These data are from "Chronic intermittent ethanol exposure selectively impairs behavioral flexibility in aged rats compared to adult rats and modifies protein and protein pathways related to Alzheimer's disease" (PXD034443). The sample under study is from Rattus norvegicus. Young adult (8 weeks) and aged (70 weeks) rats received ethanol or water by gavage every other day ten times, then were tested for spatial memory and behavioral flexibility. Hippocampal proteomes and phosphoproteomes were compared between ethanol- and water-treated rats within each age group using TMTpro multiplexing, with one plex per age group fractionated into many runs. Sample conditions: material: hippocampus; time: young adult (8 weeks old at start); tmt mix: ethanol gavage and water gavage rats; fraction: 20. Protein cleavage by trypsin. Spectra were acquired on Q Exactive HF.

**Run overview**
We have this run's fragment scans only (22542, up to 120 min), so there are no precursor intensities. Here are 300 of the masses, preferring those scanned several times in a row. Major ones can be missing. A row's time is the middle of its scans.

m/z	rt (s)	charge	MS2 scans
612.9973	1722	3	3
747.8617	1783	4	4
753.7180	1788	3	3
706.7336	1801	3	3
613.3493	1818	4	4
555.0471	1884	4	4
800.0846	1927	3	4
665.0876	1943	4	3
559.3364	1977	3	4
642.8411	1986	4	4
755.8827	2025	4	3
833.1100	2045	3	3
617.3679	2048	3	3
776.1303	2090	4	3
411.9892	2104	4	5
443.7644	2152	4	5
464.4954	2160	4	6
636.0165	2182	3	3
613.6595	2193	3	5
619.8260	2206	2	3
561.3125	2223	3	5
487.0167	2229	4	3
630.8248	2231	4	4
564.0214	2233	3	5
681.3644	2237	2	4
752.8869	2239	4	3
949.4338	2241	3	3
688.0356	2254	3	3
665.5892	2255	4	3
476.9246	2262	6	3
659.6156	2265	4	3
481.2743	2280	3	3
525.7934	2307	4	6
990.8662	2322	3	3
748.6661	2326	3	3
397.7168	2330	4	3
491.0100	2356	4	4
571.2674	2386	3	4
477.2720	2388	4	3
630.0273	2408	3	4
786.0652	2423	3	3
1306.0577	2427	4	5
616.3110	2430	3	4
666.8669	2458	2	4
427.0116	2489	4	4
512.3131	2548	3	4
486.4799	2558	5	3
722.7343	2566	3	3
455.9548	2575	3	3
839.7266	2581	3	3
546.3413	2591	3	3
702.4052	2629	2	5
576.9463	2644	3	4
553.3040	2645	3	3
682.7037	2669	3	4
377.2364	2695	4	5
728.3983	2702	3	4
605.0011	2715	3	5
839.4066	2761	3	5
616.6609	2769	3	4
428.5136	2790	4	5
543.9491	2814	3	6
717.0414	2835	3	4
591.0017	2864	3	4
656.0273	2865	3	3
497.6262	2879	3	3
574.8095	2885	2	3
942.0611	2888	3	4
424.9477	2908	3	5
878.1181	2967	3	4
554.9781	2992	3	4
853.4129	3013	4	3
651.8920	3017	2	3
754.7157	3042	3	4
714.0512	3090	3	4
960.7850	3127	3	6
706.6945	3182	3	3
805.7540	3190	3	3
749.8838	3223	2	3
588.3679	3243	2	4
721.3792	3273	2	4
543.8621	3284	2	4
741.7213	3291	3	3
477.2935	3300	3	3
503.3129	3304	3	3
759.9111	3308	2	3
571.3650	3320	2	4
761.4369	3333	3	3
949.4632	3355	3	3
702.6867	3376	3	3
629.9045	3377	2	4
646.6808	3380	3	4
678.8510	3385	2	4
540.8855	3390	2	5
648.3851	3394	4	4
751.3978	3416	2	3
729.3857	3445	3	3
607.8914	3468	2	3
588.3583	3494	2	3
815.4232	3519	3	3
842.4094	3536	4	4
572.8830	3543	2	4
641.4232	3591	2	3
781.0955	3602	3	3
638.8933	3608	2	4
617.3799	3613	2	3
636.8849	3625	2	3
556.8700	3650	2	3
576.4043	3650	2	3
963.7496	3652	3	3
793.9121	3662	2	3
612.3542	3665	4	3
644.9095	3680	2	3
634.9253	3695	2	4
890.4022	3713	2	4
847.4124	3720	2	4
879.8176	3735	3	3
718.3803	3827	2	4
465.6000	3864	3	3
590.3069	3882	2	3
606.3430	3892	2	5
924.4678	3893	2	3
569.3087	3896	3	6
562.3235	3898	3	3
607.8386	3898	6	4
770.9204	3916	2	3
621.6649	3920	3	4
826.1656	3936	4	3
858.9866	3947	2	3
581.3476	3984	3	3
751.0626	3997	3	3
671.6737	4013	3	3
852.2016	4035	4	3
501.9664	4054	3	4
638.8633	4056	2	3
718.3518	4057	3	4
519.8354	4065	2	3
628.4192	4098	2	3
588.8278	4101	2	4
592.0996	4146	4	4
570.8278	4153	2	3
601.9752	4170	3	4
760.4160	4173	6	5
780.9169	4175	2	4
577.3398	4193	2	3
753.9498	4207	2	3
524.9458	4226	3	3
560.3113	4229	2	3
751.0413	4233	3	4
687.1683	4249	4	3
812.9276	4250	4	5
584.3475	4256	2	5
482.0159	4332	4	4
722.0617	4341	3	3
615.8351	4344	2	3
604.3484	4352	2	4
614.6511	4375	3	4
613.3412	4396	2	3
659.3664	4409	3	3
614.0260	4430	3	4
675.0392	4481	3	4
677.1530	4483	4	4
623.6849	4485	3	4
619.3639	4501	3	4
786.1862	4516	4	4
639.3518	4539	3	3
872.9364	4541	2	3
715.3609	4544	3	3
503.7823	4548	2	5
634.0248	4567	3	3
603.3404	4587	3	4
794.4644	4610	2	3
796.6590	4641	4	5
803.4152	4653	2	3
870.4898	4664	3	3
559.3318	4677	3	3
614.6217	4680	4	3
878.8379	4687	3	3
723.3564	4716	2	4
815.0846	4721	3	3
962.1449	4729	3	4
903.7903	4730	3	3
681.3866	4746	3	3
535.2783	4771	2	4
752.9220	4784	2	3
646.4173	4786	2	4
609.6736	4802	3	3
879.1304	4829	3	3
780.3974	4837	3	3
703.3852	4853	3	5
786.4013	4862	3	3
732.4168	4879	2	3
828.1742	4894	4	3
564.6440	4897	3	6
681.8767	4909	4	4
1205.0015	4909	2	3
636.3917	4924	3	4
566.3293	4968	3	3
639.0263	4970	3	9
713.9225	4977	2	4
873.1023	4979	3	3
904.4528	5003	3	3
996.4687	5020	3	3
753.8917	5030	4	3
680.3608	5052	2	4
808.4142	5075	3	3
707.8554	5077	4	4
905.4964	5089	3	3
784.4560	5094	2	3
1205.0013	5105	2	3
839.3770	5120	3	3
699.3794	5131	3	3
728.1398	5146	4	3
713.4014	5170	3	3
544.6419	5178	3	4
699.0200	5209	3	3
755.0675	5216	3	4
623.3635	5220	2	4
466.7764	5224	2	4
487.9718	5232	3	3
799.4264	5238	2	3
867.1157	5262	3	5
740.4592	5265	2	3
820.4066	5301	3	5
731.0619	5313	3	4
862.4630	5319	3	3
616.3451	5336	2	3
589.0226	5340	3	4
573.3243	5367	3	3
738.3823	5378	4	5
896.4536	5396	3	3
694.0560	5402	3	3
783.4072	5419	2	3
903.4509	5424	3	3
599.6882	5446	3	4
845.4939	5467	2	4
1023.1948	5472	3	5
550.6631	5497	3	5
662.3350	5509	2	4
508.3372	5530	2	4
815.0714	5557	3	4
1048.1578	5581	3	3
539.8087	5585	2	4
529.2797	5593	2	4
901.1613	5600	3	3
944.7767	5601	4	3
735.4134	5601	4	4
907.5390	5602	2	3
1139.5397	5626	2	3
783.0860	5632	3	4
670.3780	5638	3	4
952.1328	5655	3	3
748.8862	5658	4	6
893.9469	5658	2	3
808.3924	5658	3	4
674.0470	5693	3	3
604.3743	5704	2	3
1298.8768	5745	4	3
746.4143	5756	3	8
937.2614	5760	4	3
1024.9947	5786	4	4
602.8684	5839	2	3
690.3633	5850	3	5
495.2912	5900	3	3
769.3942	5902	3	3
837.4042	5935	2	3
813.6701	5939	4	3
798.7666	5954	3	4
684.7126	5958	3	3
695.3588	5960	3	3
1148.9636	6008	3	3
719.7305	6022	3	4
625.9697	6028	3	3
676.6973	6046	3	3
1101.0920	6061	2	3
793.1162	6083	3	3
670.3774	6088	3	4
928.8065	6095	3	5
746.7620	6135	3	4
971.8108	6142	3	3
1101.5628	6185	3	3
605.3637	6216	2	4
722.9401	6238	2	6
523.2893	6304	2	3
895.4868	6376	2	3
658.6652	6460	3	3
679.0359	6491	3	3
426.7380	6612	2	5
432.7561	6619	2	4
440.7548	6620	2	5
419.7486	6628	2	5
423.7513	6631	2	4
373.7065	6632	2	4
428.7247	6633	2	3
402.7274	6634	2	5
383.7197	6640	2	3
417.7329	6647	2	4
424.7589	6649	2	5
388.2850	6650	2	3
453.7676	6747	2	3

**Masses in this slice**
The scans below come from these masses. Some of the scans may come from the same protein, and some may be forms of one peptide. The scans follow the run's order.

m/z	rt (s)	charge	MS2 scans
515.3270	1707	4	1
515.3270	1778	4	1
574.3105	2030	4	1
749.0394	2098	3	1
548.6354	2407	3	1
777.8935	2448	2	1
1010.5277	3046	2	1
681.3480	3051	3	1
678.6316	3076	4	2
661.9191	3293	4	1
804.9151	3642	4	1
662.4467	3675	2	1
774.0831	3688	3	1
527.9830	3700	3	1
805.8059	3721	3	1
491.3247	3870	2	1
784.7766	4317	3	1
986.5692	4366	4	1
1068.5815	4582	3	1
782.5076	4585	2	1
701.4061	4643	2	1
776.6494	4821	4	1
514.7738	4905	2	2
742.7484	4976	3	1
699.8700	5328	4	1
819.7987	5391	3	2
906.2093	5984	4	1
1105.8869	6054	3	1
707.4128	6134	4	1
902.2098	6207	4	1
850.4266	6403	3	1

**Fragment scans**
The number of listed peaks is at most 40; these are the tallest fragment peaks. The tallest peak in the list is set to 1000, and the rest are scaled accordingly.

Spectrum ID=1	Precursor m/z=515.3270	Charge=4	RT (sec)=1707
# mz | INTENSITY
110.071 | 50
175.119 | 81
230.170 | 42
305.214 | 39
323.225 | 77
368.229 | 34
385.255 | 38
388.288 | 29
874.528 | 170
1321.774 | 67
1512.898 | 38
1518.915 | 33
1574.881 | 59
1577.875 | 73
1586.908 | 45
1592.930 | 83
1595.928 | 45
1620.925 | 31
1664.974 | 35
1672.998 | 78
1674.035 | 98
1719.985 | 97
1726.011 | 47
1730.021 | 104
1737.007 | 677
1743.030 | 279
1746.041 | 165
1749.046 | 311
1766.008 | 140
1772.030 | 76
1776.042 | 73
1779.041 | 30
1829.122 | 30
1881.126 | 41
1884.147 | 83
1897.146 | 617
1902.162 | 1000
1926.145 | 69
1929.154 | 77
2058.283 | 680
Assignment: (+304.21)-K(+304.21)TSTSQK(+304.21)PLR [probable, 90%]
Peaks accounted for:
* 175.119 = y1 +R
* 385.255 = y3 +PL
* 1321.774 = y9
* 1674.035 = b7
* 368.229 = y3-NH3
* 2058.283 = p
* 305.214 = intact tag

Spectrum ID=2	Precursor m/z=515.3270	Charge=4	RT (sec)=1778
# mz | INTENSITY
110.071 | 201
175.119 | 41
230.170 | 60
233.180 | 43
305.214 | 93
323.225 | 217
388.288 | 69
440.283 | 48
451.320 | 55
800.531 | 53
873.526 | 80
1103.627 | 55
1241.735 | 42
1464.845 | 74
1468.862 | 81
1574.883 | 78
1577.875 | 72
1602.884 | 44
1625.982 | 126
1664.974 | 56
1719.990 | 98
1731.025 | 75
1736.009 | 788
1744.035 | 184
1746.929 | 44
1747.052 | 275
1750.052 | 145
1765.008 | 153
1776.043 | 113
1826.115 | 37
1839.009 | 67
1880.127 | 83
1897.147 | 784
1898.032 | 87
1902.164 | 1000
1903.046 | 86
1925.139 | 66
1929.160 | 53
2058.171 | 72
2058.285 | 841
Assignment: (+304.21)-TSTSQK(+304.21)PLRK(+304.21) [uncertain, 60%]
Peaks accounted for:
* 451.320 = y1 +K(+304.21)
* 1241.735 = b6
* 800.531 = y4-NH3
* 2058.285 = p
* 305.214 = intact tag

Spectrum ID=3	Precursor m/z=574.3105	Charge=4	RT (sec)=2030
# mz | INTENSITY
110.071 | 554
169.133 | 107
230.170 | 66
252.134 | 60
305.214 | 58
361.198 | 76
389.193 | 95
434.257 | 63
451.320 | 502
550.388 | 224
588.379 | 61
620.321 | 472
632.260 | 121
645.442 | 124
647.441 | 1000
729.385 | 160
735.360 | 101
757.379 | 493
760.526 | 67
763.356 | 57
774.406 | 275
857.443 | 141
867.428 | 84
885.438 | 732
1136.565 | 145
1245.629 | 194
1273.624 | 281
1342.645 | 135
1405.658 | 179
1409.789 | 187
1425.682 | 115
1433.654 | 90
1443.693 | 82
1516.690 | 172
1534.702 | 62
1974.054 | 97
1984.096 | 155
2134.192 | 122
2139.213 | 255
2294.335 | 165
Assignment: (+304.21)-EADHQPPGHC(+57.02)TLPVK(+304.21) [secure, 99%]
Peaks accounted for:
* 451.320 = y1 +K(+304.21)
* 550.388 = y2 +V
* 647.441 = y3 +P
* 760.526 = y4 +L
* 1409.789 = y10
* 434.257 = b1 +(+304.21)-E
* 620.321 = b3 +AD
* 757.379 = b4 +H
* 885.438 = b5 +Q
* 1136.565 = b8 +PPG
* 1273.624 = b9 +H
* 1433.654 = b10 +C(+57.02)
* 1534.702 = b11 +T
* 867.428 = b5-H2O
* 1516.690 = b11-H2O
* 729.385 = a4
* 857.443 = a5
* 1245.629 = a9
* 1405.658 = a10
* 252.134 = PPG internal
* 389.193 = PPGH internal
* 110.071 = immonium H
* 305.214 = intact tag

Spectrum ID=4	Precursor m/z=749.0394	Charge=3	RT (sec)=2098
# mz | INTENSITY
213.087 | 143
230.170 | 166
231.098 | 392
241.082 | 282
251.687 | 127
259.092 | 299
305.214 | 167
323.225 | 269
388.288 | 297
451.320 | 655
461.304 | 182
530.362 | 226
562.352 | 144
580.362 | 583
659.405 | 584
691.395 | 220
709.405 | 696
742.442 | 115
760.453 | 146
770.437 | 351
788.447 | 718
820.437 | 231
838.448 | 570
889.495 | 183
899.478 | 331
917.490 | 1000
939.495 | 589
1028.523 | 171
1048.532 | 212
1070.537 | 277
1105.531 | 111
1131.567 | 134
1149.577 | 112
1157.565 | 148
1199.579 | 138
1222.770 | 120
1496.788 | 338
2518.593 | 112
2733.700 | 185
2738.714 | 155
Assignment: EEPK(+304.21)EEEMTEEEK(+304.21) [secure, 99%]
Peaks accounted for:
* 451.320 = y1 +K(+304.21)
* 580.362 = y2 +E
* 709.405 = y3 +E
* 838.448 = y4 +E
* 939.495 = y5 +T
* 1070.537 = y6 +M
* 1199.579 = y7 +E
* 259.092 = b2 +EE
* 788.447 = b4 +PK(+304.21)
* 917.490 = b5 +E
* 562.352 = y2-H2O
* 691.395 = y3-H2O
* 820.437 = y4-H2O
* 241.082 = b2-H2O
* 770.437 = b4-H2O
* 899.478 = b5-H2O
* 1028.523 = b6-H2O
* 1157.565 = b7-H2O
* 231.098 = a2
* 760.453 = a4
* 889.495 = a5
* 530.362 = PK(+304.21) internal
* 659.405 = EPK(+304.21) internal
* 1048.532 = PK(+304.21)EEEM internal
* 305.214 = intact tag

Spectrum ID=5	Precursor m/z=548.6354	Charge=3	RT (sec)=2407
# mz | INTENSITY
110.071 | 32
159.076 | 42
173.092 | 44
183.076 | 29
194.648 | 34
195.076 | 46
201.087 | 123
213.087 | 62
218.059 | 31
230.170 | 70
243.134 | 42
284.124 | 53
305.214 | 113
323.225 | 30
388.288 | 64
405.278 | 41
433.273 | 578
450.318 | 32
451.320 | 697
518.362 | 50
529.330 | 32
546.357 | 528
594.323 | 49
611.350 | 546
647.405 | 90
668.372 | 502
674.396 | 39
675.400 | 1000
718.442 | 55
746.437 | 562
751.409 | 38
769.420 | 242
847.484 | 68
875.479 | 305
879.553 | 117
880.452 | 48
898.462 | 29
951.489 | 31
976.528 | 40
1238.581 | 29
Assignment: (+304.21)-QLEAETGC(+57.02)K(+304.21) [secure, 99%]
Peaks accounted for:
* 451.320 = y1 +K(+304.21)
* 611.350 = y2 +C(+57.02)
* 668.372 = y3 +G
* 769.420 = y4 +T
* 898.462 = y5 +E
* 433.273 = b1 +(+304.21)-Q
* 546.357 = b2 +L
* 675.400 = b3 +E
* 746.437 = b4 +A
* 875.479 = b5 +E
* 976.528 = b6 +T
* 594.323 = y2-NH3
* 751.409 = y4-H2O
* 880.452 = y5-H2O
* 951.489 = y6-H2O
* 529.330 = b2-NH3
* 405.278 = a1
* 518.362 = a2
* 647.405 = a3
* 718.442 = a4
* 847.484 = a5
* 159.076 = TG internal
* 173.092 = EA-CO internal
* 183.076 = EA-H2O internal
* 201.087 = EA internal
* 218.059 = GC(+57.02) internal
* 243.134 = LE internal
* 305.214 = intact tag

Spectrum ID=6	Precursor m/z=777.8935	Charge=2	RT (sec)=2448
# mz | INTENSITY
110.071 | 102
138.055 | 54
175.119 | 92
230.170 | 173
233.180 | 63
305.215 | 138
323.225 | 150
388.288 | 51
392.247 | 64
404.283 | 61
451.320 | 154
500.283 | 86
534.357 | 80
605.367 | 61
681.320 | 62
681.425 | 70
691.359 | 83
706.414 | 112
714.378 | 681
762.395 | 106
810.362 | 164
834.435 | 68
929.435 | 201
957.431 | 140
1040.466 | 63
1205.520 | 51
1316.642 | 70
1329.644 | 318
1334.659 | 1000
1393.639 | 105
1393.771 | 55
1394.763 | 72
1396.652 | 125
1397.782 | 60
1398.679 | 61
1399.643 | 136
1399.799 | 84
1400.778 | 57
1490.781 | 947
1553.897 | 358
Assignment: (+304.21)-SC(+57.02)EEFM(+15.99)K(+304.21) [probable, 90%]
Peaks accounted for:
* 451.320 = y1 +K(+304.21)
* 392.247 = b1 +(+304.21)-S
* 681.320 = b3 +C(+57.02)E
* 810.362 = b4 +E
* 957.431 = b5 +F
* 534.357 = y2-CH4SO
* 681.425 = y3-CH4SO
* 1040.466 = b6-CH4SO
* 929.435 = a5
* 305.215 = intact tag

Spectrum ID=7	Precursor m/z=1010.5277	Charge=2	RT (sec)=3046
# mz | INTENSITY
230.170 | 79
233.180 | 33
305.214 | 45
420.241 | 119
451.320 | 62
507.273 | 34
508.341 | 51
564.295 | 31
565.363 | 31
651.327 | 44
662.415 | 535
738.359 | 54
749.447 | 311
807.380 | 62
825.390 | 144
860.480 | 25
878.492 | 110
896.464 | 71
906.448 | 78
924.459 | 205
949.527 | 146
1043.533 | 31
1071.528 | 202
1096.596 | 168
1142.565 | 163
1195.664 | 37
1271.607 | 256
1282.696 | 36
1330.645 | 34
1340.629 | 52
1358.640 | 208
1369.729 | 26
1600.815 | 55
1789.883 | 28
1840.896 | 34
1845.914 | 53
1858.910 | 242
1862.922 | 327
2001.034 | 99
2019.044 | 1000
Assignment: (+304.21)-DSGSSSVFAESPGGK(+304.21) [secure, 99%]
Peaks accounted for:
* 451.320 = y1 +K(+304.21)
* 508.341 = y2 +G
* 565.363 = y3 +G
* 662.415 = y4 +P
* 749.447 = y5 +S
* 878.492 = y6 +E
* 949.527 = y7 +A
* 1096.596 = y8 +F
* 1195.664 = y9 +V
* 1282.696 = y10 +S
* 1369.729 = y11 +S
* 1600.815 = y14 +SGS
* 420.241 = b1 +(+304.21)-D
* 507.273 = b2 +S
* 564.295 = b3 +G
* 651.327 = b4 +S
* 738.359 = b5 +S
* 825.390 = b6 +S
* 924.459 = b7 +V
* 1071.528 = b8 +F
* 1142.565 = b9 +A
* 1271.607 = b10 +E
* 1358.640 = b11 +S
* 860.480 = y6-H2O
* 807.380 = b6-H2O
* 906.448 = b7-H2O
* 1340.629 = b11-H2O
* 896.464 = a7
* 1043.533 = a8
* 1330.645 = a11
* 305.214 = intact tag

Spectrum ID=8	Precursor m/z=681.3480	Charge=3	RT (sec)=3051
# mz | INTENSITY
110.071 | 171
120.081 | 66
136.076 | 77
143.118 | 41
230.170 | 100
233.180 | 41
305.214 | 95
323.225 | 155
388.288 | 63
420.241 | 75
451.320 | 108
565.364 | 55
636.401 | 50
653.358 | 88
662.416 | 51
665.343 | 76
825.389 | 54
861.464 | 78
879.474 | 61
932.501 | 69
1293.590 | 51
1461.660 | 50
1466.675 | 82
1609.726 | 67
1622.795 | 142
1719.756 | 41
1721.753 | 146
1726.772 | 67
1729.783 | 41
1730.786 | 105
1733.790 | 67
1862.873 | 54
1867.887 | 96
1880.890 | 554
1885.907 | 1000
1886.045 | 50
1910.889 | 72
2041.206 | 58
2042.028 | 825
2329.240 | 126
Assignment: (+304.21)-DSGSSSVFAESPGGK(+304.21) with a sodium ion in place of a proton (+21.982 Da); the site is not settled [uncertain, 40%]
Peaks accounted for:
* 451.320 = y1 +K(+304.21)
* 565.364 = y3 +GG
* 662.416 = y4 +P
* 1622.795 = y14
* 420.241 = b1 +(+304.21)-D
* 825.389 = b6
* 1293.590 = b10
* 2042.028 = p
* 120.081 = immonium F
* 305.214 = intact tag

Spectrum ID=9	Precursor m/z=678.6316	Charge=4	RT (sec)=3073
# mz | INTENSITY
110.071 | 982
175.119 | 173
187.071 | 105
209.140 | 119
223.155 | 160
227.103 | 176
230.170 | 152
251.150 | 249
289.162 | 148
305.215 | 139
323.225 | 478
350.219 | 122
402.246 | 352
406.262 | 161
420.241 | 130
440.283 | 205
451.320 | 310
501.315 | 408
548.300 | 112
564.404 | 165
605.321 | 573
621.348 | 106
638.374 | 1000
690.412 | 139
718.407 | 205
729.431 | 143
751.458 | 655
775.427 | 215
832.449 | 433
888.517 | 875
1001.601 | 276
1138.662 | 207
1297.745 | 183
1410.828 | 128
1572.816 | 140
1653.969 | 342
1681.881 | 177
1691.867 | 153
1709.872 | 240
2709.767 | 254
Assignment: (+304.21)-N(+0.98)QGLGGPEPAK(+304.21)DTGTDLK(+304.21) [secure, 99%]
Peaks accounted for:
* 451.320 = y1 +K(+304.21)
* 564.404 = y2 +L
* 1653.969 = y10
* 420.241 = b1 +(+304.21)-N(+0.98)
* 548.300 = b2 +Q
* 605.321 = b3 +G
* 718.407 = b4 +L
* 775.427 = b5 +G
* 832.449 = b6 +G
* 690.412 = a4
* 305.215 = intact tag

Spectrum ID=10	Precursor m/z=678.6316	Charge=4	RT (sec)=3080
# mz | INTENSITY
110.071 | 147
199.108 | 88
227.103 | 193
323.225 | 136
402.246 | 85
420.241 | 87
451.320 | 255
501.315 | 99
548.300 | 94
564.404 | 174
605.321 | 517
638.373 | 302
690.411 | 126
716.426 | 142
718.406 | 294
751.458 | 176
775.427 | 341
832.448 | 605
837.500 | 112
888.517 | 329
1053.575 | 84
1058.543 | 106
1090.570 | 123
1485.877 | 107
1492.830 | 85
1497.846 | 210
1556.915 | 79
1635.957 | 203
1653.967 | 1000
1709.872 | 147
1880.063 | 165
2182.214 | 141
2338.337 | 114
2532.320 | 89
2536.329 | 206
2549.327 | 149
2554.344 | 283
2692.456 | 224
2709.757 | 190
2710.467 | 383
The same precursor as scan 9 and at about the same time. Recurring here: scan 9's b2, b3, b4, b5, b6, y1, y2 and y10.
Assignment: (+304.21)-N(+0.98)QGLGGPEPAK(+304.21)DTGTDLK(+304.21) [secure, 99%]
Peaks accounted for:
* 451.320 = y1 +K(+304.21)
* 564.404 = y2 +L
* 837.500 = y5 +GTD
* 1053.575 = y7 +DT
* 1485.877 = y8 +K(+304.21)
* 1556.915 = y9 +A
* 1653.967 = y10 +P
* 1880.063 = y12 +PE
* 420.241 = b1 +(+304.21)-N(+0.98)
* 548.300 = b2 +Q
* 605.321 = b3 +G
* 718.406 = b4 +L
* 775.427 = b5 +G
* 832.448 = b6 +G
* 1058.543 = b8 +PE
* 1635.957 = y10-H2O
* 690.411 = a4
* 199.108 = PE-CO internal
* 227.103 = PE internal
* 716.426 = PAK(+304.21)D internal

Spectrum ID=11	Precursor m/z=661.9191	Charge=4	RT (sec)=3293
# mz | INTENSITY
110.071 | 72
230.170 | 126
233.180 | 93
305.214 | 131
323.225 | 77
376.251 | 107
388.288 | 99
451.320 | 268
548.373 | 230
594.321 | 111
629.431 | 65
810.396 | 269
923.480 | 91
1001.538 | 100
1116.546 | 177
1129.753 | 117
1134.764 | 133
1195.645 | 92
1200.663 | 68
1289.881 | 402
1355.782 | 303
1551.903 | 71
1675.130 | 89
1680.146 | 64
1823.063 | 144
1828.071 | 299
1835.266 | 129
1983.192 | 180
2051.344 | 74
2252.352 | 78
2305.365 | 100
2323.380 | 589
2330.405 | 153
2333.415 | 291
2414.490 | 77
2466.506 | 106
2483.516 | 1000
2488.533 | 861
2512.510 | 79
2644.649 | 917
Assignment: (+304.21)-AW(+31.99)TDIK(+304.21)PVK(+304.21)PIK(+304.21) [probable, 85%]
Peaks accounted for:
* 451.320 = y1 +K(+304.21)
* 1289.881 = y6
* 1835.266 = y8 +IK(+304.21)
* 2051.344 = y10 +TD
* 376.251 = b1 +(+304.21)-A
* 594.321 = b2 +W(+31.99)
* 810.396 = b4 +TD
* 923.480 = b5 +I
* 1355.782 = b6 +K(+304.21)
* 1551.903 = b8 +PV
* 2644.649 = p
* 629.431 = K(+304.21)PV internal
* 305.214 = intact tag

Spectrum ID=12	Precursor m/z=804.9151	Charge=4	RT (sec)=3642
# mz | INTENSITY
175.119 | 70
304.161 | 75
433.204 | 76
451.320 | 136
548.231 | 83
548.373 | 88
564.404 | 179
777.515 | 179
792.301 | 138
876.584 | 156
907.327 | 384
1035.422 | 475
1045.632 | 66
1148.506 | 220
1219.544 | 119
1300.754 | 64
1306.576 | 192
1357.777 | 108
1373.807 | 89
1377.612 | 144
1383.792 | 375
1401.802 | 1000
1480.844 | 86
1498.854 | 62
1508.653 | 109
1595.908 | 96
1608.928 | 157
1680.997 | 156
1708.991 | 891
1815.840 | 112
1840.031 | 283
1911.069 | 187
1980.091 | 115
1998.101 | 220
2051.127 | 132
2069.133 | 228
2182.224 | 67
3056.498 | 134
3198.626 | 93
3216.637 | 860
Assignment: AVSEVVRPASTPPIMASAIK(+304.21)DEDDEER [uncertain, 60%]
Peaks accounted for:
* 175.119 = y1 +R
* 304.161 = y2 +E
* 433.204 = y3 +E
* 548.231 = y4 +D
* 792.301 = y6 +ED
* 907.327 = y7 +D
* 3216.637 = p

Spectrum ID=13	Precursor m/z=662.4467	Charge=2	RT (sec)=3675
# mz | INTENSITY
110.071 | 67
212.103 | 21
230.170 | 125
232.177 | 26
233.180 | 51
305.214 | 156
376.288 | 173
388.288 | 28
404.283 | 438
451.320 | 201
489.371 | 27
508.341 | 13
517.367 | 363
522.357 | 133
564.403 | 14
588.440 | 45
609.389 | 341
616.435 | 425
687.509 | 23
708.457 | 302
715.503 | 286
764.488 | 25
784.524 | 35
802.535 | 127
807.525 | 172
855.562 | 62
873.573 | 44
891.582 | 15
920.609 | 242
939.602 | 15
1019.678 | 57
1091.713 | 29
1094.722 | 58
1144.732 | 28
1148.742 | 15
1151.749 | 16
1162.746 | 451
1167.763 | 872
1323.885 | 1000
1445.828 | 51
Assignment: (+304.21)-VLVVSAK(+304.21) [secure, 99%]
Peaks accounted for:
* 451.320 = y1 +K(+304.21)
* 522.357 = y2 +A
* 609.389 = y3 +S
* 708.457 = y4 +V
* 807.525 = y5 +V
* 920.609 = y6 +L
* 404.283 = b1 +(+304.21)-V
* 517.367 = b2 +L
* 616.435 = b3 +V
* 715.503 = b4 +V
* 802.535 = b5 +S
* 873.573 = b6 +A
* 784.524 = b5-H2O
* 855.562 = b6-H2O
* 376.288 = a1
* 489.371 = a2
* 588.440 = a3
* 687.509 = a4
* 1323.885 = p
* 305.214 = intact tag

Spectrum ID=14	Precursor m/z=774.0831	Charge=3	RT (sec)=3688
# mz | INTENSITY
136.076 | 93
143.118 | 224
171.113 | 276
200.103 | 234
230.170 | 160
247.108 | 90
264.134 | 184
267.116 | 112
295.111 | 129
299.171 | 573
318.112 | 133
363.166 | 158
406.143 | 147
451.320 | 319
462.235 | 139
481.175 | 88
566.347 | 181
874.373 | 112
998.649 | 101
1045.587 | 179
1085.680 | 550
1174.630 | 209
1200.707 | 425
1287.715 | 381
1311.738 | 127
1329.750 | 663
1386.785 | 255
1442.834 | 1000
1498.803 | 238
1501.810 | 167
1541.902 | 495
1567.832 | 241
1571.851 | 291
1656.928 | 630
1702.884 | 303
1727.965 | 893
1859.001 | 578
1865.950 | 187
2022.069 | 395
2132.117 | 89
Assignment: VAQYMADVLEDSK(+304.21)DK(+304.21) [secure, 99%]
Peaks accounted for:
* 451.320 = y1 +K(+304.21)
* 566.347 = y2 +D
* 998.649 = y3 +K(+304.21)
* 1085.680 = y4 +S
* 1200.707 = y5 +D
* 1329.750 = y6 +E
* 1442.834 = y7 +L
* 1541.902 = y8 +V
* 1656.928 = y9 +D
* 1727.965 = y10 +A
* 1859.001 = y11 +M
* 2022.069 = y12 +Y
* 171.113 = b2 +VA
* 299.171 = b3 +Q
* 462.235 = b4 +Y
* 1311.738 = y6-H2O
* 2132.117 = y13-H2O
* 143.118 = a2
* 200.103 = AQ internal
* 267.116 = YM-CO internal
* 295.111 = YM internal
* 318.112 = MAD internal
* 363.166 = AQY internal
* 481.175 = YMAD internal
* 136.076 = immonium Y

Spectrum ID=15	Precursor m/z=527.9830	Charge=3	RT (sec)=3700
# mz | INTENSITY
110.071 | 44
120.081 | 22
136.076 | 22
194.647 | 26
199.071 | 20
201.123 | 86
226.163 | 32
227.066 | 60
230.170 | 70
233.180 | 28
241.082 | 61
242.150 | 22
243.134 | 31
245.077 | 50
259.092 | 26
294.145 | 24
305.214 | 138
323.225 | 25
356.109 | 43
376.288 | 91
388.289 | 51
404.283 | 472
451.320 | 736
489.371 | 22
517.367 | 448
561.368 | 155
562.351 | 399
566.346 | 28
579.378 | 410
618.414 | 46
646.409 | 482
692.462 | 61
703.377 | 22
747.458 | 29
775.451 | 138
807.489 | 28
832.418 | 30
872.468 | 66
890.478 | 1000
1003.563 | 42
Assignment: (+304.21)-VLEEDLQK(+304.21) [secure, 99%]
Peaks accounted for:
* 451.320 = y1 +K(+304.21)
* 226.163 = y1^2
* 579.378 = y2 +Q
* 692.462 = y3 +L
* 807.489 = y4 +D
* 404.283 = b1 +(+304.21)-V
* 517.367 = b2 +L
* 646.409 = b3 +E
* 775.451 = b4 +E
* 890.478 = b5 +D
* 1003.563 = b6 +L
* 561.368 = y2-H2O
* 562.351 = y2-NH3
* 872.468 = b5-H2O
* 376.288 = a1
* 489.371 = a2
* 618.414 = a3
* 747.458 = a4
* 227.066 = ED-H2O internal
* 241.082 = EE-H2O internal
* 242.150 = LQ internal
* 243.134 = LE internal
* 245.077 = ED internal
* 259.092 = EE internal
* 305.214 = intact tag

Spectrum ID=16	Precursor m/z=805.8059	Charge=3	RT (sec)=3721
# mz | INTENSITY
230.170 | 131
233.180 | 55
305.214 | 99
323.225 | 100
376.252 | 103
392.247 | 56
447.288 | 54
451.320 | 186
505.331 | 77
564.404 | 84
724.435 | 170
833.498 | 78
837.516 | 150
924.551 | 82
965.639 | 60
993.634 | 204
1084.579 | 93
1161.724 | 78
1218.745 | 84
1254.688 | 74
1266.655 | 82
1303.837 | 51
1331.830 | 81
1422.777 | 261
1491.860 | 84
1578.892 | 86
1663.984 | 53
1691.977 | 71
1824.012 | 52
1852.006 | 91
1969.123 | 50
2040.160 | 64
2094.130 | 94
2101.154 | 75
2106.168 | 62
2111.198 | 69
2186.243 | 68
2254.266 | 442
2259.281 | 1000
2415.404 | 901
Assignment: (+304.21)-AAGGK(+304.21)PAGLC(+57.02)SLC(+57.02)LK(+304.21) [secure, 99%]
Peaks accounted for:
* 451.320 = y1 +K(+304.21)
* 564.404 = y2 +L
* 724.435 = y3 +C(+57.02)
* 837.516 = y4 +L
* 924.551 = y5 +S
* 1084.579 = y6 +C(+57.02)
* 1254.688 = y8 +GL
* 1422.777 = y10 +PA
* 1969.123 = y13 +GGK(+304.21)
* 2040.160 = y14 +A
* 376.252 = b1 +(+304.21)-A
* 447.288 = b2 +A
* 993.634 = b5 +GGK(+304.21)
* 1161.724 = b7 +PA
* 1218.745 = b8 +G
* 1331.830 = b9 +L
* 1491.860 = b10 +C(+57.02)
* 1578.892 = b11 +S
* 1691.977 = b12 +L
* 1852.006 = b13 +C(+57.02)
* 965.639 = a5
* 1303.837 = a9
* 1663.984 = a12
* 1824.012 = a13
* 2415.404 = p
* 305.214 = intact tag

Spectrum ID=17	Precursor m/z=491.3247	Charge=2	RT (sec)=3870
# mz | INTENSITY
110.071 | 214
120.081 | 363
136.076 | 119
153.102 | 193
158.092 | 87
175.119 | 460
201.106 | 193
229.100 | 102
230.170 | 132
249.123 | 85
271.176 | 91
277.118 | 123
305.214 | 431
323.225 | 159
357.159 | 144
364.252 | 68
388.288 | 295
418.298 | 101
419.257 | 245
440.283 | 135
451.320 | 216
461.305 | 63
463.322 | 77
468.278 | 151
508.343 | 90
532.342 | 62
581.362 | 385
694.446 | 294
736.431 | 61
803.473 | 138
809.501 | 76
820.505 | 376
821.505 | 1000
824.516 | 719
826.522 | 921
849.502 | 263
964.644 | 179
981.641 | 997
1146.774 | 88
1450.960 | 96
Assignment: not identified

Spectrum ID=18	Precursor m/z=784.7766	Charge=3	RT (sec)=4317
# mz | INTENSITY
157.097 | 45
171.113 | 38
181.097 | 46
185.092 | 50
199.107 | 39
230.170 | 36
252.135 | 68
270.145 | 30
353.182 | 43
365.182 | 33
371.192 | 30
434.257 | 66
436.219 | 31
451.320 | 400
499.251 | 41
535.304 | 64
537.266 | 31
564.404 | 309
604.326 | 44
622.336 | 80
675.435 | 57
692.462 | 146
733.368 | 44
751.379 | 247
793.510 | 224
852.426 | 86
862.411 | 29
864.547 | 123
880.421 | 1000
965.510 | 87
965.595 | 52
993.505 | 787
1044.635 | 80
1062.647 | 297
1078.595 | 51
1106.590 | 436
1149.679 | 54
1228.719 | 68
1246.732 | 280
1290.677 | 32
Assignment: (+304.21)-ETSEELLPSPTATQIK(+304.21) [secure, 99%]
Peaks accounted for:
* 451.320 = y1 +K(+304.21)
* 564.404 = y2 +I
* 692.462 = y3 +Q
* 793.510 = y4 +T
* 864.547 = y5 +A
* 965.595 = y6 +T
* 1062.647 = y7 +P
* 1149.679 = y8 +S
* 1246.732 = y9 +P
* 434.257 = b1 +(+304.21)-E
* 535.304 = b2 +T
* 622.336 = b3 +S
* 751.379 = b4 +E
* 880.421 = b5 +E
* 993.505 = b6 +L
* 1106.590 = b7 +L
* 1290.677 = b9 +PS
* 675.435 = y3-NH3
* 1044.635 = y7-H2O
* 1228.719 = y9-H2O
* 604.326 = b3-H2O
* 733.368 = b4-H2O
* 862.411 = b5-H2O
* 852.426 = a5
* 965.510 = a6
* 1078.595 = a7
* 157.097 = PS-CO internal
* 171.113 = PT-CO internal
* 181.097 = PT-H2O internal
* 185.092 = PS internal
* 199.107 = PT internal
* 252.135 = PTA-H2O internal
* 270.145 = PTA internal
* 371.192 = PTAT internal
* 499.251 = PTATQ internal

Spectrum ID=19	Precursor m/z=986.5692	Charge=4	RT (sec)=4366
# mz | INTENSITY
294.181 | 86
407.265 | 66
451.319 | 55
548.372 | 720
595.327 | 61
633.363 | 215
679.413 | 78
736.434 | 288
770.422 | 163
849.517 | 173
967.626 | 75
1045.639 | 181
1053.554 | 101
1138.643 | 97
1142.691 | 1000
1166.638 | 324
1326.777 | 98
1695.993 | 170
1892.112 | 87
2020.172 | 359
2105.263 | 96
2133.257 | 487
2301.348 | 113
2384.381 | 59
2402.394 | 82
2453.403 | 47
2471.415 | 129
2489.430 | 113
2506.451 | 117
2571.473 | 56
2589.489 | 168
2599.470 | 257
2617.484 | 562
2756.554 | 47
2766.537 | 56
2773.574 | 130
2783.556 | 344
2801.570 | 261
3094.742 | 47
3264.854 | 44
Assignment: (+304.21)-RGDHPWIPK(+304.21)PVQIPATSQPSPPVLGMPK(+304.21) [secure, 99%]
Peaks accounted for:
* 451.319 = y1 +K(+304.21)
* 548.372 = y2 +P
* 679.413 = y3 +M
* 736.434 = y4 +G
* 849.517 = y5 +L
* 1045.639 = y7 +PV
* 1142.691 = y8 +P
* 1326.777 = y10 +PS
* 633.363 = b3 +(+304.21)-RGD
* 770.422 = b4 +H
* 1053.554 = b6 +PW
* 1166.638 = b7 +I
* 1695.993 = b9 +PK(+304.21)
* 1892.112 = b11 +PV
* 2020.172 = b12 +Q
* 2133.257 = b13 +I
* 2301.348 = b15 +PA
* 2402.394 = b16 +T
* 2489.430 = b17 +S
* 2617.484 = b18 +Q
* 2801.570 = b20 +PS
* 3094.742 = b23 +PPV
* 3264.854 = b25 +LG
* 2384.381 = b16-H2O
* 2471.415 = b17-H2O
* 2599.470 = b18-H2O
* 2783.556 = b20-H2O
* 1138.643 = a7
* 2105.263 = a13
* 2589.489 = a18
* 2773.574 = a20
* 294.181 = PPV internal
* 407.265 = PPVL internal
* 595.327 = PPVLGM internal
* 967.626 = PK(+304.21)PVQI internal

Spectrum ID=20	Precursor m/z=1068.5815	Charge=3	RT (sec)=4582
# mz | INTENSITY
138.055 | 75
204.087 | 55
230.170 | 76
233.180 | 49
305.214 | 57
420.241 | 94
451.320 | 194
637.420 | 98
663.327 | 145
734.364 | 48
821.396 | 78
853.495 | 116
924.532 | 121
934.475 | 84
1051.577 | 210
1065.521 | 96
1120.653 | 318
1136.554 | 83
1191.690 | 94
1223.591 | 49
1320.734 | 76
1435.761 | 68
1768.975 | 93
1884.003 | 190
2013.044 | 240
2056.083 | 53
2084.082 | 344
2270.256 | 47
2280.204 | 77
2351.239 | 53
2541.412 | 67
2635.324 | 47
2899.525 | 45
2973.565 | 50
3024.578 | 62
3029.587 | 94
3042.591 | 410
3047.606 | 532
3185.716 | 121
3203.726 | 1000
Assignment: (+304.21)-DQN(+0.98)ASIMASLK(+304.21)NEAPVASESVK(+304.21) picked at isotope +1 [favoured, 75%]; else (+304.21)-DQ(+0.98)NASIMASLK(+304.21)NEAPVASESVK(+304.21) picked at isotope +1 [outside chance, 15%]
Fragments explained for the first candidate:
* 451.320 = y1 +K(+304.21)
* 637.420 = y3 +SV
* 853.495 = y5 +SE
* 924.532 = y6 +A
* 1120.653 = y8 +PV
* 1191.690 = y9 +A
* 1320.734 = y10 +E
* 420.241 = b1 +(+304.21)-D
* 663.327 = b3 +QN(+0.98)
* 734.364 = b4 +A
* 821.396 = b5 +S
* 934.475 = b6 +I
* 1065.521 = b7 +M
* 1136.554 = b8 +A
* 1223.591 = b9 +S
* 1768.975 = b11 +LK(+304.21)
* 305.214 = intact tag

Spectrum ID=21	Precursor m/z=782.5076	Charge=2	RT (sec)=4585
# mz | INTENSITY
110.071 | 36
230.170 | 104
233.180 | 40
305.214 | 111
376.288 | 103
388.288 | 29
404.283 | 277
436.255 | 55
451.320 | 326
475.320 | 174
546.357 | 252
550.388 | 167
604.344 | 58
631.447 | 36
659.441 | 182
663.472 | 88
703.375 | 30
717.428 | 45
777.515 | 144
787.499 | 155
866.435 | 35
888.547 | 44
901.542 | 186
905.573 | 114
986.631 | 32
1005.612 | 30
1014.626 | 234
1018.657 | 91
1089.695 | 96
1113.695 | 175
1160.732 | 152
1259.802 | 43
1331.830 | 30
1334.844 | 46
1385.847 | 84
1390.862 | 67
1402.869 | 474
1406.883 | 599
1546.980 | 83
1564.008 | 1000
Assignment: (+304.21)-VAALQNLVK(+304.21) [secure, 99%]
Peaks accounted for:
* 451.320 = y1 +K(+304.21)
* 550.388 = y2 +V
* 663.472 = y3 +L
* 777.515 = y4 +N
* 905.573 = y5 +Q
* 1018.657 = y6 +L
* 1089.695 = y7 +A
* 1160.732 = y8 +A
* 404.283 = b1 +(+304.21)-V
* 475.320 = b2 +A
* 546.357 = b3 +A
* 659.441 = b4 +L
* 787.499 = b5 +Q
* 901.542 = b6 +N
* 1014.626 = b7 +L
* 1113.695 = b8 +V
* 888.547 = y5-NH3
* 376.288 = a1
* 631.447 = a4
* 986.631 = a7
* 1564.008 = p
* 305.214 = intact tag

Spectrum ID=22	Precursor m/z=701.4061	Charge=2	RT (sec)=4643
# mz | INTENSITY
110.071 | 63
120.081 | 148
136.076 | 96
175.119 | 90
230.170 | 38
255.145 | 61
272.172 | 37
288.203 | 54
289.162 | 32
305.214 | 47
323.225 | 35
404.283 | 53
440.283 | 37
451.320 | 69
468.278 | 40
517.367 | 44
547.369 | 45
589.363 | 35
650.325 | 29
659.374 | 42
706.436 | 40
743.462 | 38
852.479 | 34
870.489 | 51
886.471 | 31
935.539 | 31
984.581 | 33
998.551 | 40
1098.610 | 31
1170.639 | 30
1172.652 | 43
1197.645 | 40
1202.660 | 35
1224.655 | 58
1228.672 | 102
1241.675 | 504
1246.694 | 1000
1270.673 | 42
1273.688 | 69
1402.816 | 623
Assignment: (+304.21)-YLTTSLFPR [probable, 90%]
Peaks accounted for:
* 175.119 = y1 +R
* 272.172 = y2 +P
* 468.278 = b1 +(+304.21)-Y
* 870.489 = b5
* 255.145 = y2-NH3
* 852.479 = b5-H2O
* 440.283 = a1
* 120.081 = immonium F
* 136.076 = immonium Y
* 305.214 = intact tag

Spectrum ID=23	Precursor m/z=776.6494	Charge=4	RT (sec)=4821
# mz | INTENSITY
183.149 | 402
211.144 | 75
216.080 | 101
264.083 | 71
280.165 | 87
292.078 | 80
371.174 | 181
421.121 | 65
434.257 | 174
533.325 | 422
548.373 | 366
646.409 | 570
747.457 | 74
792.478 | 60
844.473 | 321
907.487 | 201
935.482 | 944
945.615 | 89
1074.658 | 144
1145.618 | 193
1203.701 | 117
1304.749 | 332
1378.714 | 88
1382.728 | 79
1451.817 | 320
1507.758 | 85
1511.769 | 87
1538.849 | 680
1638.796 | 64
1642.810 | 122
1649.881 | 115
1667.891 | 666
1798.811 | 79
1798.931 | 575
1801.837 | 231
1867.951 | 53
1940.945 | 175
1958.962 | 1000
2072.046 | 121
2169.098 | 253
Assignment: (+304.21)-EVLEC(+57.02)PIC(+57.02)MESFTEEQLRPK(+304.21) [secure, 99%]
Peaks accounted for:
* 548.373 = y2 +PK(+304.21)
* 945.615 = y5 +QLR
* 1074.658 = y6 +E
* 1203.701 = y7 +E
* 1304.749 = y8 +T
* 1451.817 = y9 +F
* 1538.849 = y10 +S
* 1667.891 = y11 +E
* 1798.931 = y12 +M
* 1958.962 = y13 +C(+57.02)
* 2072.046 = y14 +I
* 2169.098 = y15 +P
* 434.257 = b1 +(+304.21)-E
* 533.325 = b2 +V
* 646.409 = b3 +L
* 935.482 = b5 +EC(+57.02)
* 1145.618 = b7 +PI
* 1649.881 = y11-H2O
* 1940.945 = y13-H2O
* 907.487 = a5
* 183.149 = PI-CO internal
* 211.144 = PI internal
* 264.083 = C(+57.02)M-CO internal
* 292.078 = C(+57.02)M internal
* 371.174 = C(+57.02)PI internal
* 421.121 = C(+57.02)ME internal

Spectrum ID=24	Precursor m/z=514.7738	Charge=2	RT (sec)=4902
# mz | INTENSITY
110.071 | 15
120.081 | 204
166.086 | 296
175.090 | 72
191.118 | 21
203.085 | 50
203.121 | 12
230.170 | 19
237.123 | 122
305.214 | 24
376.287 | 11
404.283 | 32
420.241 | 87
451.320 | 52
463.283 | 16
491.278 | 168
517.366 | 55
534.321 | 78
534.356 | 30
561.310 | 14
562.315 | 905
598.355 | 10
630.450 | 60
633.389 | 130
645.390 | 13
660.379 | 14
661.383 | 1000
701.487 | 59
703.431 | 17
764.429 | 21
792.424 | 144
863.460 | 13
Assignment: (+304.21)-DAAVMAF [secure, 99%]
Peaks accounted for:
* 166.086 = y1 +F
* 237.123 = y2 +A
* 420.241 = b1 +(+304.21)-D
* 491.278 = b2 +A
* 562.315 = b3 +A
* 661.383 = b4 +V
* 792.424 = b5 +M
* 863.460 = b6 +A
* 463.283 = a2
* 534.321 = a3
* 633.389 = a4
* 764.429 = a5
* 175.090 = MA-CO internal
* 203.085 = MA internal
* 120.081 = immonium F
* 305.214 = intact tag

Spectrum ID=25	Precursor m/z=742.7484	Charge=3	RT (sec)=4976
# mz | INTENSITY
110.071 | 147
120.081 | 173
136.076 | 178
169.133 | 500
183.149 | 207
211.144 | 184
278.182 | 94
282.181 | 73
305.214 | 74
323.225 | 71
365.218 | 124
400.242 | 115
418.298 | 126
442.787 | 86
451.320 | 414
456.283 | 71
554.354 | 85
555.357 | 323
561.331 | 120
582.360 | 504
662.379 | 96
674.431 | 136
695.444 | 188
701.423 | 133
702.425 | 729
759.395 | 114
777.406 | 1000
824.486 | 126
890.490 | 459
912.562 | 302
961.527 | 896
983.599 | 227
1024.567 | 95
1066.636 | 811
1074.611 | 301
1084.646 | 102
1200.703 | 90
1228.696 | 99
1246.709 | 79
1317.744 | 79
Assignment: (+304.21)-GQATDIAIQAEEIMK(+304.21) [secure, 99%]
Peaks accounted for:
* 451.320 = y1 +K(+304.21)
* 582.360 = y2 +M
* 695.444 = y3 +I
* 824.486 = y4 +E
* 1024.567 = y6 +AE
* 561.331 = b3 +(+304.21)-GQA
* 662.379 = b4 +T
* 777.406 = b5 +D
* 890.490 = b6 +I
* 961.527 = b7 +A
* 1074.611 = b8 +I
* 759.395 = b5-H2O
* 305.214 = intact tag

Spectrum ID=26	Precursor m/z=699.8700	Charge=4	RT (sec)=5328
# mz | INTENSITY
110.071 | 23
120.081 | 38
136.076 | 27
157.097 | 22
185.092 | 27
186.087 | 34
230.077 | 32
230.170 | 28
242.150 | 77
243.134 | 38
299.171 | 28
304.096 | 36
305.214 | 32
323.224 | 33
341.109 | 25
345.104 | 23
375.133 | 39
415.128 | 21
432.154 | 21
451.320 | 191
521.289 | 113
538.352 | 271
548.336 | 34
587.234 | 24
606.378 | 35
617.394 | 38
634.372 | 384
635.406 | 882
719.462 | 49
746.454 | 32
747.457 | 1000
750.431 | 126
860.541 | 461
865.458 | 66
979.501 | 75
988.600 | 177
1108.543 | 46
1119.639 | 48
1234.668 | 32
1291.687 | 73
Assignment: (+304.21)-SELLIQMDGVGGALENDDPSK(+304.21) [secure, 99%]
Peaks accounted for:
* 451.320 = y1 +K(+304.21)
* 538.352 = y2 +S
* 635.406 = y3 +P
* 750.431 = y4 +D
* 865.458 = y5 +D
* 979.501 = y6 +N
* 1108.543 = y7 +E
* 521.289 = b2 +(+304.21)-SE
* 634.372 = b3 +L
* 747.457 = b4 +L
* 860.541 = b5 +I
* 988.600 = b6 +Q
* 1119.639 = b7 +M
* 1234.668 = b8 +D
* 1291.687 = b9 +G
* 617.394 = y3-H2O
* 606.378 = a3
* 719.462 = a4
* 157.097 = GV internal
* 185.092 = PS internal
* 186.087 = GGA internal
* 230.077 = ND internal
* 242.150 = IQ internal
* 243.134 = EL internal
* 299.171 = GGAL internal
* 304.096 = MDG internal
* 345.104 = NDD internal
* 375.133 = QMD internal
* 432.154 = QMDG internal
* 305.214 = intact tag

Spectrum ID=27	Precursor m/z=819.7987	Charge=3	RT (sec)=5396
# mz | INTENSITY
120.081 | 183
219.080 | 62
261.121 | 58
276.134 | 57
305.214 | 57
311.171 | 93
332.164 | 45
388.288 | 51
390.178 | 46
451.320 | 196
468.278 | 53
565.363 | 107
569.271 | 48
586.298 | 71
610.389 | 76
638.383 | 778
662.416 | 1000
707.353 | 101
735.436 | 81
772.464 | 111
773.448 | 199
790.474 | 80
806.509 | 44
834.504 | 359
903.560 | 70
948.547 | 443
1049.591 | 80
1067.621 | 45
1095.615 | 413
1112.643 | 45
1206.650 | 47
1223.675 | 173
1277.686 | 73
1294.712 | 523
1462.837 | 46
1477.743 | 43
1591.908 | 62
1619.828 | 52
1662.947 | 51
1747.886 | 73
Assignment: (+304.21)-YGLPVNFQAM(+15.99)LLQPNK(+304.21) [secure, 99%]
Peaks accounted for:
* 451.320 = y1 +K(+304.21)
* 565.363 = y2 +N
* 662.416 = y3 +P
* 790.474 = y4 +Q
* 903.560 = y5 +L
* 468.278 = b1 +(+304.21)-Y
* 638.383 = b3 +GL
* 735.436 = b4 +P
* 834.504 = b5 +V
* 948.547 = b6 +N
* 1095.615 = b7 +F
* 1223.675 = b8 +Q
* 1294.712 = b9 +A
* 772.464 = y4-H2O
* 773.448 = y4-NH3
* 1206.650 = b8-NH3
* 1277.686 = b9-NH3
* 610.389 = a3
* 806.509 = a5
* 1067.621 = a7
* 219.080 = AM(+15.99) internal
* 276.134 = FQ internal
* 311.171 = PVN internal
* 332.164 = AM(+15.99)L internal
* 390.178 = NFQ internal
* 586.298 = PVNFQ internal
* 120.081 = immonium F
* 305.214 = intact tag

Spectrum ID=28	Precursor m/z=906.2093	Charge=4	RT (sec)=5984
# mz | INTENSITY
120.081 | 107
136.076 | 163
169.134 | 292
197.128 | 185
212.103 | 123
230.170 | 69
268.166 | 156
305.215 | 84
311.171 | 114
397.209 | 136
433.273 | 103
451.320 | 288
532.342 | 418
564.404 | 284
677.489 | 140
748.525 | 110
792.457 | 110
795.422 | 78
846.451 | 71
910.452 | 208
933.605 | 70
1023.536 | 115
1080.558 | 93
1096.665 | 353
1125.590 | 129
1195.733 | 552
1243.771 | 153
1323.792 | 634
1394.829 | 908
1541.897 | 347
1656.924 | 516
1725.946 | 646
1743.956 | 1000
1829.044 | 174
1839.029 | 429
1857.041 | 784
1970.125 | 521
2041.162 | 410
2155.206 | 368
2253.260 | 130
Assignment: (+304.21)-TM(+15.99)LEDLGMDDEGDDDPVPLPNVNAAILK(+304.21) [probable, 90%]
Peaks accounted for:
* 451.320 = y1 +K(+304.21)
* 564.404 = y2 +L
* 677.489 = y3 +I
* 748.525 = y4 +A
* 933.605 = y6 +NA
* 1243.771 = y9 +PNV
* 795.422 = b4
* 910.452 = b5 +D
* 1023.536 = b6 +L
* 1080.558 = b7 +G
* 846.451 = b5-CH4SO
* 305.215 = intact tag

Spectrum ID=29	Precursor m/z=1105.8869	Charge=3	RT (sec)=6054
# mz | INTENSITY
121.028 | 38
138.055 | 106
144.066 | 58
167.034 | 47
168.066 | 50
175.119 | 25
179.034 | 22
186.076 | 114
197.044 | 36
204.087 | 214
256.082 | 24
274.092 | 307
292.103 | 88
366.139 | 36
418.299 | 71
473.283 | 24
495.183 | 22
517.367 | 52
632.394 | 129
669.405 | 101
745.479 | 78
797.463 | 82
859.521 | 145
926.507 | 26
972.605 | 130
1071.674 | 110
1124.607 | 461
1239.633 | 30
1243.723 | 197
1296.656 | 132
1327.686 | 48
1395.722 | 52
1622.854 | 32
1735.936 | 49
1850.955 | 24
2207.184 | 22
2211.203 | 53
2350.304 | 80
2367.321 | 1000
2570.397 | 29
Assignment: unknown

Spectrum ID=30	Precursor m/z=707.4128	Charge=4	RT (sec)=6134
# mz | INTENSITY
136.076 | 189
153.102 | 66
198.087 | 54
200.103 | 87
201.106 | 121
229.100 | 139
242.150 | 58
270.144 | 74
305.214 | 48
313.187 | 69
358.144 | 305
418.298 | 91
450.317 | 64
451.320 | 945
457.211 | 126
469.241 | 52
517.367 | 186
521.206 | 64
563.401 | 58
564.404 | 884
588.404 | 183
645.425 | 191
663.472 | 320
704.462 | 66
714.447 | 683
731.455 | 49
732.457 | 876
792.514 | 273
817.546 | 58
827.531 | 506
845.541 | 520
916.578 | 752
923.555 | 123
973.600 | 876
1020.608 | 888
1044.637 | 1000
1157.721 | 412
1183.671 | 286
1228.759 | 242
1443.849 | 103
Assignment: (+304.21)-LVAGSLAGAIAQSSIYPMEVLK(+304.21) [secure, 99%]
Peaks accounted for:
* 451.320 = y1 +K(+304.21)
* 564.404 = y2 +L
* 663.472 = y3 +V
* 792.514 = y4 +E
* 923.555 = y5 +M
* 1020.608 = y6 +P
* 1183.671 = y7 +Y
* 418.298 = b1 +(+304.21)-L
* 517.367 = b2 +V
* 588.404 = b3 +A
* 645.425 = b4 +G
* 732.457 = b5 +S
* 845.541 = b6 +L
* 916.578 = b7 +A
* 973.600 = b8 +G
* 1044.637 = b9 +A
* 1157.721 = b10 +I
* 1228.759 = b11 +A
* 1443.849 = b13 +QS
* 714.447 = b5-H2O
* 827.531 = b6-H2O
* 704.462 = a5
* 817.546 = a6
* 200.103 = AQ internal
* 201.106 = PM-CO internal
* 229.100 = PM internal
* 242.150 = LAG internal
* 313.187 = IAQ internal
* 358.144 = PME internal
* 457.211 = PMEV internal
* 521.206 = YPME internal
* 136.076 = immonium Y
* 305.214 = intact tag

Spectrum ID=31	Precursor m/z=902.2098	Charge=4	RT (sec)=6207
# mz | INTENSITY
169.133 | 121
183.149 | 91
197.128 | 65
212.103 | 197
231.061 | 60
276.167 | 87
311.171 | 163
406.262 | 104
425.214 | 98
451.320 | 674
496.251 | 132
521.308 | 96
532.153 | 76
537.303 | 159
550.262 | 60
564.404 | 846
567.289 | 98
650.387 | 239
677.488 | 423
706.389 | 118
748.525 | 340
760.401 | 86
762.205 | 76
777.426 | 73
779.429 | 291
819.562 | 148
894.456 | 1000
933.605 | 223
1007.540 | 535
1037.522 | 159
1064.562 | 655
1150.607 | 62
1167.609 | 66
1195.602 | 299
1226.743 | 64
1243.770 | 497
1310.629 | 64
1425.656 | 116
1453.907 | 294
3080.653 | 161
Relative to scan 28, the neutral mass is about 16.00 Da lighter. Shared peaks include scan 28's y1, y2, y3, y4, y6 and y9. Shifted by that mass: that scan's b4 to 779.429, b5 to 894.456, b6 to 1007.540, b7 to 1064.562.
Assignment: (+304.21)-TMLEDLGMDDEGDDDPVPLPNVNAAILK(+304.21) [secure, 99%]
Peaks accounted for:
* 451.320 = y1 +K(+304.21)
* 564.404 = y2 +L
* 677.488 = y3 +I
* 748.525 = y4 +A
* 819.562 = y5 +A
* 933.605 = y6 +N
* 1243.770 = y9 +PNV
* 1453.907 = y11 +PL
* 406.262 = b1 +(+304.21)-T
* 537.303 = b2 +M
* 650.387 = b3 +L
* 779.429 = b4 +E
* 894.456 = b5 +D
* 1007.540 = b6 +L
* 1064.562 = b7 +G
* 1195.602 = b8 +M
* 1310.629 = b9 +D
* 1425.656 = b10 +D
* 1226.743 = y9-NH3
* 1167.609 = a8
* 169.133 = PV-CO internal
* 197.128 = PV internal
* 212.103 = PN internal
* 231.061 = DD internal
* 311.171 = PNV internal
* 425.214 = PNVN internal
* 496.251 = PNVNA internal
* 521.308 = PLPNV internal
* 567.289 = PNVNAA internal

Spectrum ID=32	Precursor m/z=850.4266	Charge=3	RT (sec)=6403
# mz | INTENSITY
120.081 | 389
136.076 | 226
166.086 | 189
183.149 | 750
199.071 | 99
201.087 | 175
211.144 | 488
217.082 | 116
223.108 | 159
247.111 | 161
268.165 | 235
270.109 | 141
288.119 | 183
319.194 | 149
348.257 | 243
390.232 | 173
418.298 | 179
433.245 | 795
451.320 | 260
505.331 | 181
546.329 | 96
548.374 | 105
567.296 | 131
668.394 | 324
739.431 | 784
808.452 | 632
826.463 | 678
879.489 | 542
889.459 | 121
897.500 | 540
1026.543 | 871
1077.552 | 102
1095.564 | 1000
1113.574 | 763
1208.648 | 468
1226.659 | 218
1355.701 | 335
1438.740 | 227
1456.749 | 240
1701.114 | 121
Assignment: (+304.21)-LSYASAESLETMSEAELPLGF [secure, 99%]
Peaks accounted for:
* 166.086 = y1 +F
* 223.108 = y2 +G
* 433.245 = y4 +PL
* 546.329 = y5 +L
* 418.298 = b1 +(+304.21)-L
* 505.331 = b2 +S
* 668.394 = b3 +Y
* 739.431 = b4 +A
* 826.463 = b5 +S
* 897.500 = b6 +A
* 1026.543 = b7 +E
* 1113.574 = b8 +S
* 1226.659 = b9 +L
* 1355.701 = b10 +E
* 1456.749 = b11 +T
* 808.452 = b5-H2O
* 879.489 = b6-H2O
* 1095.564 = b8-H2O
* 1208.648 = b9-H2O
* 1438.740 = b11-H2O
* 183.149 = LP-CO internal
* 199.071 = ES-H2O internal
* 201.087 = AE internal
* 211.144 = LP internal
* 217.082 = ES internal
* 268.165 = PLG internal
* 270.109 = SAE-H2O internal
* 288.119 = SAE internal
* 120.081 = immonium F
* 136.076 = immonium Y

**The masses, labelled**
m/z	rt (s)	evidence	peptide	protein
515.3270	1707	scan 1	(+304.21)-K(+304.21)TSTSQK(+304.21)PLR	Map6
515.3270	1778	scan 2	(+304.21)-TSTSQK(+304.21)PLRK(+304.21) (uncertain)	Map6, if the peptide is right
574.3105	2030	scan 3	(+304.21)-EADHQPPGHC(+57.02)TLPVK(+304.21)	Trim32
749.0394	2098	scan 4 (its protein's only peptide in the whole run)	EEPK(+304.21)EEEMTEEEK(+304.21)	Tcerg1 (rests on one peptide)
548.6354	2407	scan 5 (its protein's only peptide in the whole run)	(+304.21)-QLEAETGC(+57.02)K(+304.21)	Qki (rests on one peptide)
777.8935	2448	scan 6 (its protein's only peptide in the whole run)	(+304.21)-SC(+57.02)EEFM(+15.99)K(+304.21)	Calb1 (rests on one peptide)
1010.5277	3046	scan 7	(+304.21)-DSGSSSVFAESPGGK(+304.21)	Srcin1
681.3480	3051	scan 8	(+304.21)-DSGSSSVFAESPGGK(+304.21) and a sodium ion in place of a proton (+21.982 Da), position not fixed by the fragments (only a guess)	Srcin1, if the peptide is right
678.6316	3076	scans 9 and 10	(+304.21)-N(+0.98)QGLGGPEPAK(+304.21)DTGTDLK(+304.21)	Map6
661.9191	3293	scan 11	(+304.21)-AW(+31.99)TDIK(+304.21)PVK(+304.21)PIK(+304.21)	Map6
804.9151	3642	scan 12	AVSEVVRPASTPPIMASAIK(+304.21)DEDDEER (uncertain)	Srcin1, if the peptide is right
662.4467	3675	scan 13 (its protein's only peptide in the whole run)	(+304.21)-VLVVSAK(+304.21)	Bola2 (rests on one peptide)
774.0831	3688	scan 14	VAQYMADVLEDSK(+304.21)DK(+304.21)	Atp6v1c1
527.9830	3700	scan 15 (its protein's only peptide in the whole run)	(+304.21)-VLEEDLQK(+304.21)	Nudt18 (rests on one peptide)
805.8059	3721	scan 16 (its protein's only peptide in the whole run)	(+304.21)-AAGGK(+304.21)PAGLC(+57.02)SLC(+57.02)LK(+304.21)	Srcin1 (rests on one peptide)
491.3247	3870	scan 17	no label	-
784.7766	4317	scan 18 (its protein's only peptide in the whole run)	(+304.21)-ETSEELLPSPTATQIK(+304.21)	Ndufaf2 (rests on one peptide)
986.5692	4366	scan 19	(+304.21)-RGDHPWIPK(+304.21)PVQIPATSQPSPPVLGMPK(+304.21)	Map6
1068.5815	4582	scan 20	(+304.21)-DQN(+0.98)ASIMASLK(+304.21)NEAPVASESVK(+304.21) picked at isotope +1 (uncertain)	Map6
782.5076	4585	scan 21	(+304.21)-VAALQNLVK(+304.21)	Kpnb1
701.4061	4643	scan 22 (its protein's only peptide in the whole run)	(+304.21)-YLTTSLFPR	Ccz1 (rests on one peptide)
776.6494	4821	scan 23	(+304.21)-EVLEC(+57.02)PIC(+57.02)MESFTEEQLRPK(+304.21)	Trim32
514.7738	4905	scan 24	(+304.21)-DAAVMAF	Kpnb1
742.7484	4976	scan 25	(+304.21)-GQATDIAIQAEEIMK(+304.21)	Clpp
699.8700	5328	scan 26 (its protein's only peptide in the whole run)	(+304.21)-SELLIQMDGVGGALENDDPSK(+304.21)	Katnal1 (rests on one peptide)
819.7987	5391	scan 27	(+304.21)-YGLPVNFQAM(+15.99)LLQPNK(+304.21)	Atp6v1c1
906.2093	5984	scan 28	(+304.21)-TM(+15.99)LEDLGMDDEGDDDPVPLPNVNAAILK(+304.21)	Skp1
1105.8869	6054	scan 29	no label	-
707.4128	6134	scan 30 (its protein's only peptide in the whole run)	(+304.21)-LVAGSLAGAIAQSSIYPMEVLK(+304.21)	Slc25a25 (rests on one peptide)
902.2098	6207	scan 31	(+304.21)-TMLEDLGMDDEGDDDPVPLPNVNAAILK(+304.21)	Skp1
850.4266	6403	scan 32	(+304.21)-LSYASAESLETMSEAELPLGF	Srcin1

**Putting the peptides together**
- Scans 1, 9, 10, 11, 19 and 20: 5 peptides of Microtubule-associated protein 6 (Map6, Q63560). These scans cover residues 166-193, 482-493, 561-570 and 791-830 of its 952 residues. Scan 2 may belong here too.
- Scans 3 and 23: 2 peptides of E3 ubiquitin-protein ligase TRIM32 (Trim32, Q66H79). These scans cover residues 17-36 and 126-140 of its 655 residues.
- Scans 7 and 32: 2 peptides of SRC kinase signaling inhibitor 1 (Srcin1, Q9QXY2). These scans cover residues 171-191 and 546-560 of its 1197 residues. Scans 8 and 12 may belong here too.
- Scans 14 and 27: 2 peptides of V-type proton ATPase subunit C 1 (Atp6v1c1, Q5FVI6). These scans cover residues 72-86 and 310-325 of its 382 residues.
- Scans 21 and 24: 2 peptides of Importin subunit beta-1 (Kpnb1, P52296). These scans cover residues 234-242 and 383-389 of its 875 residues.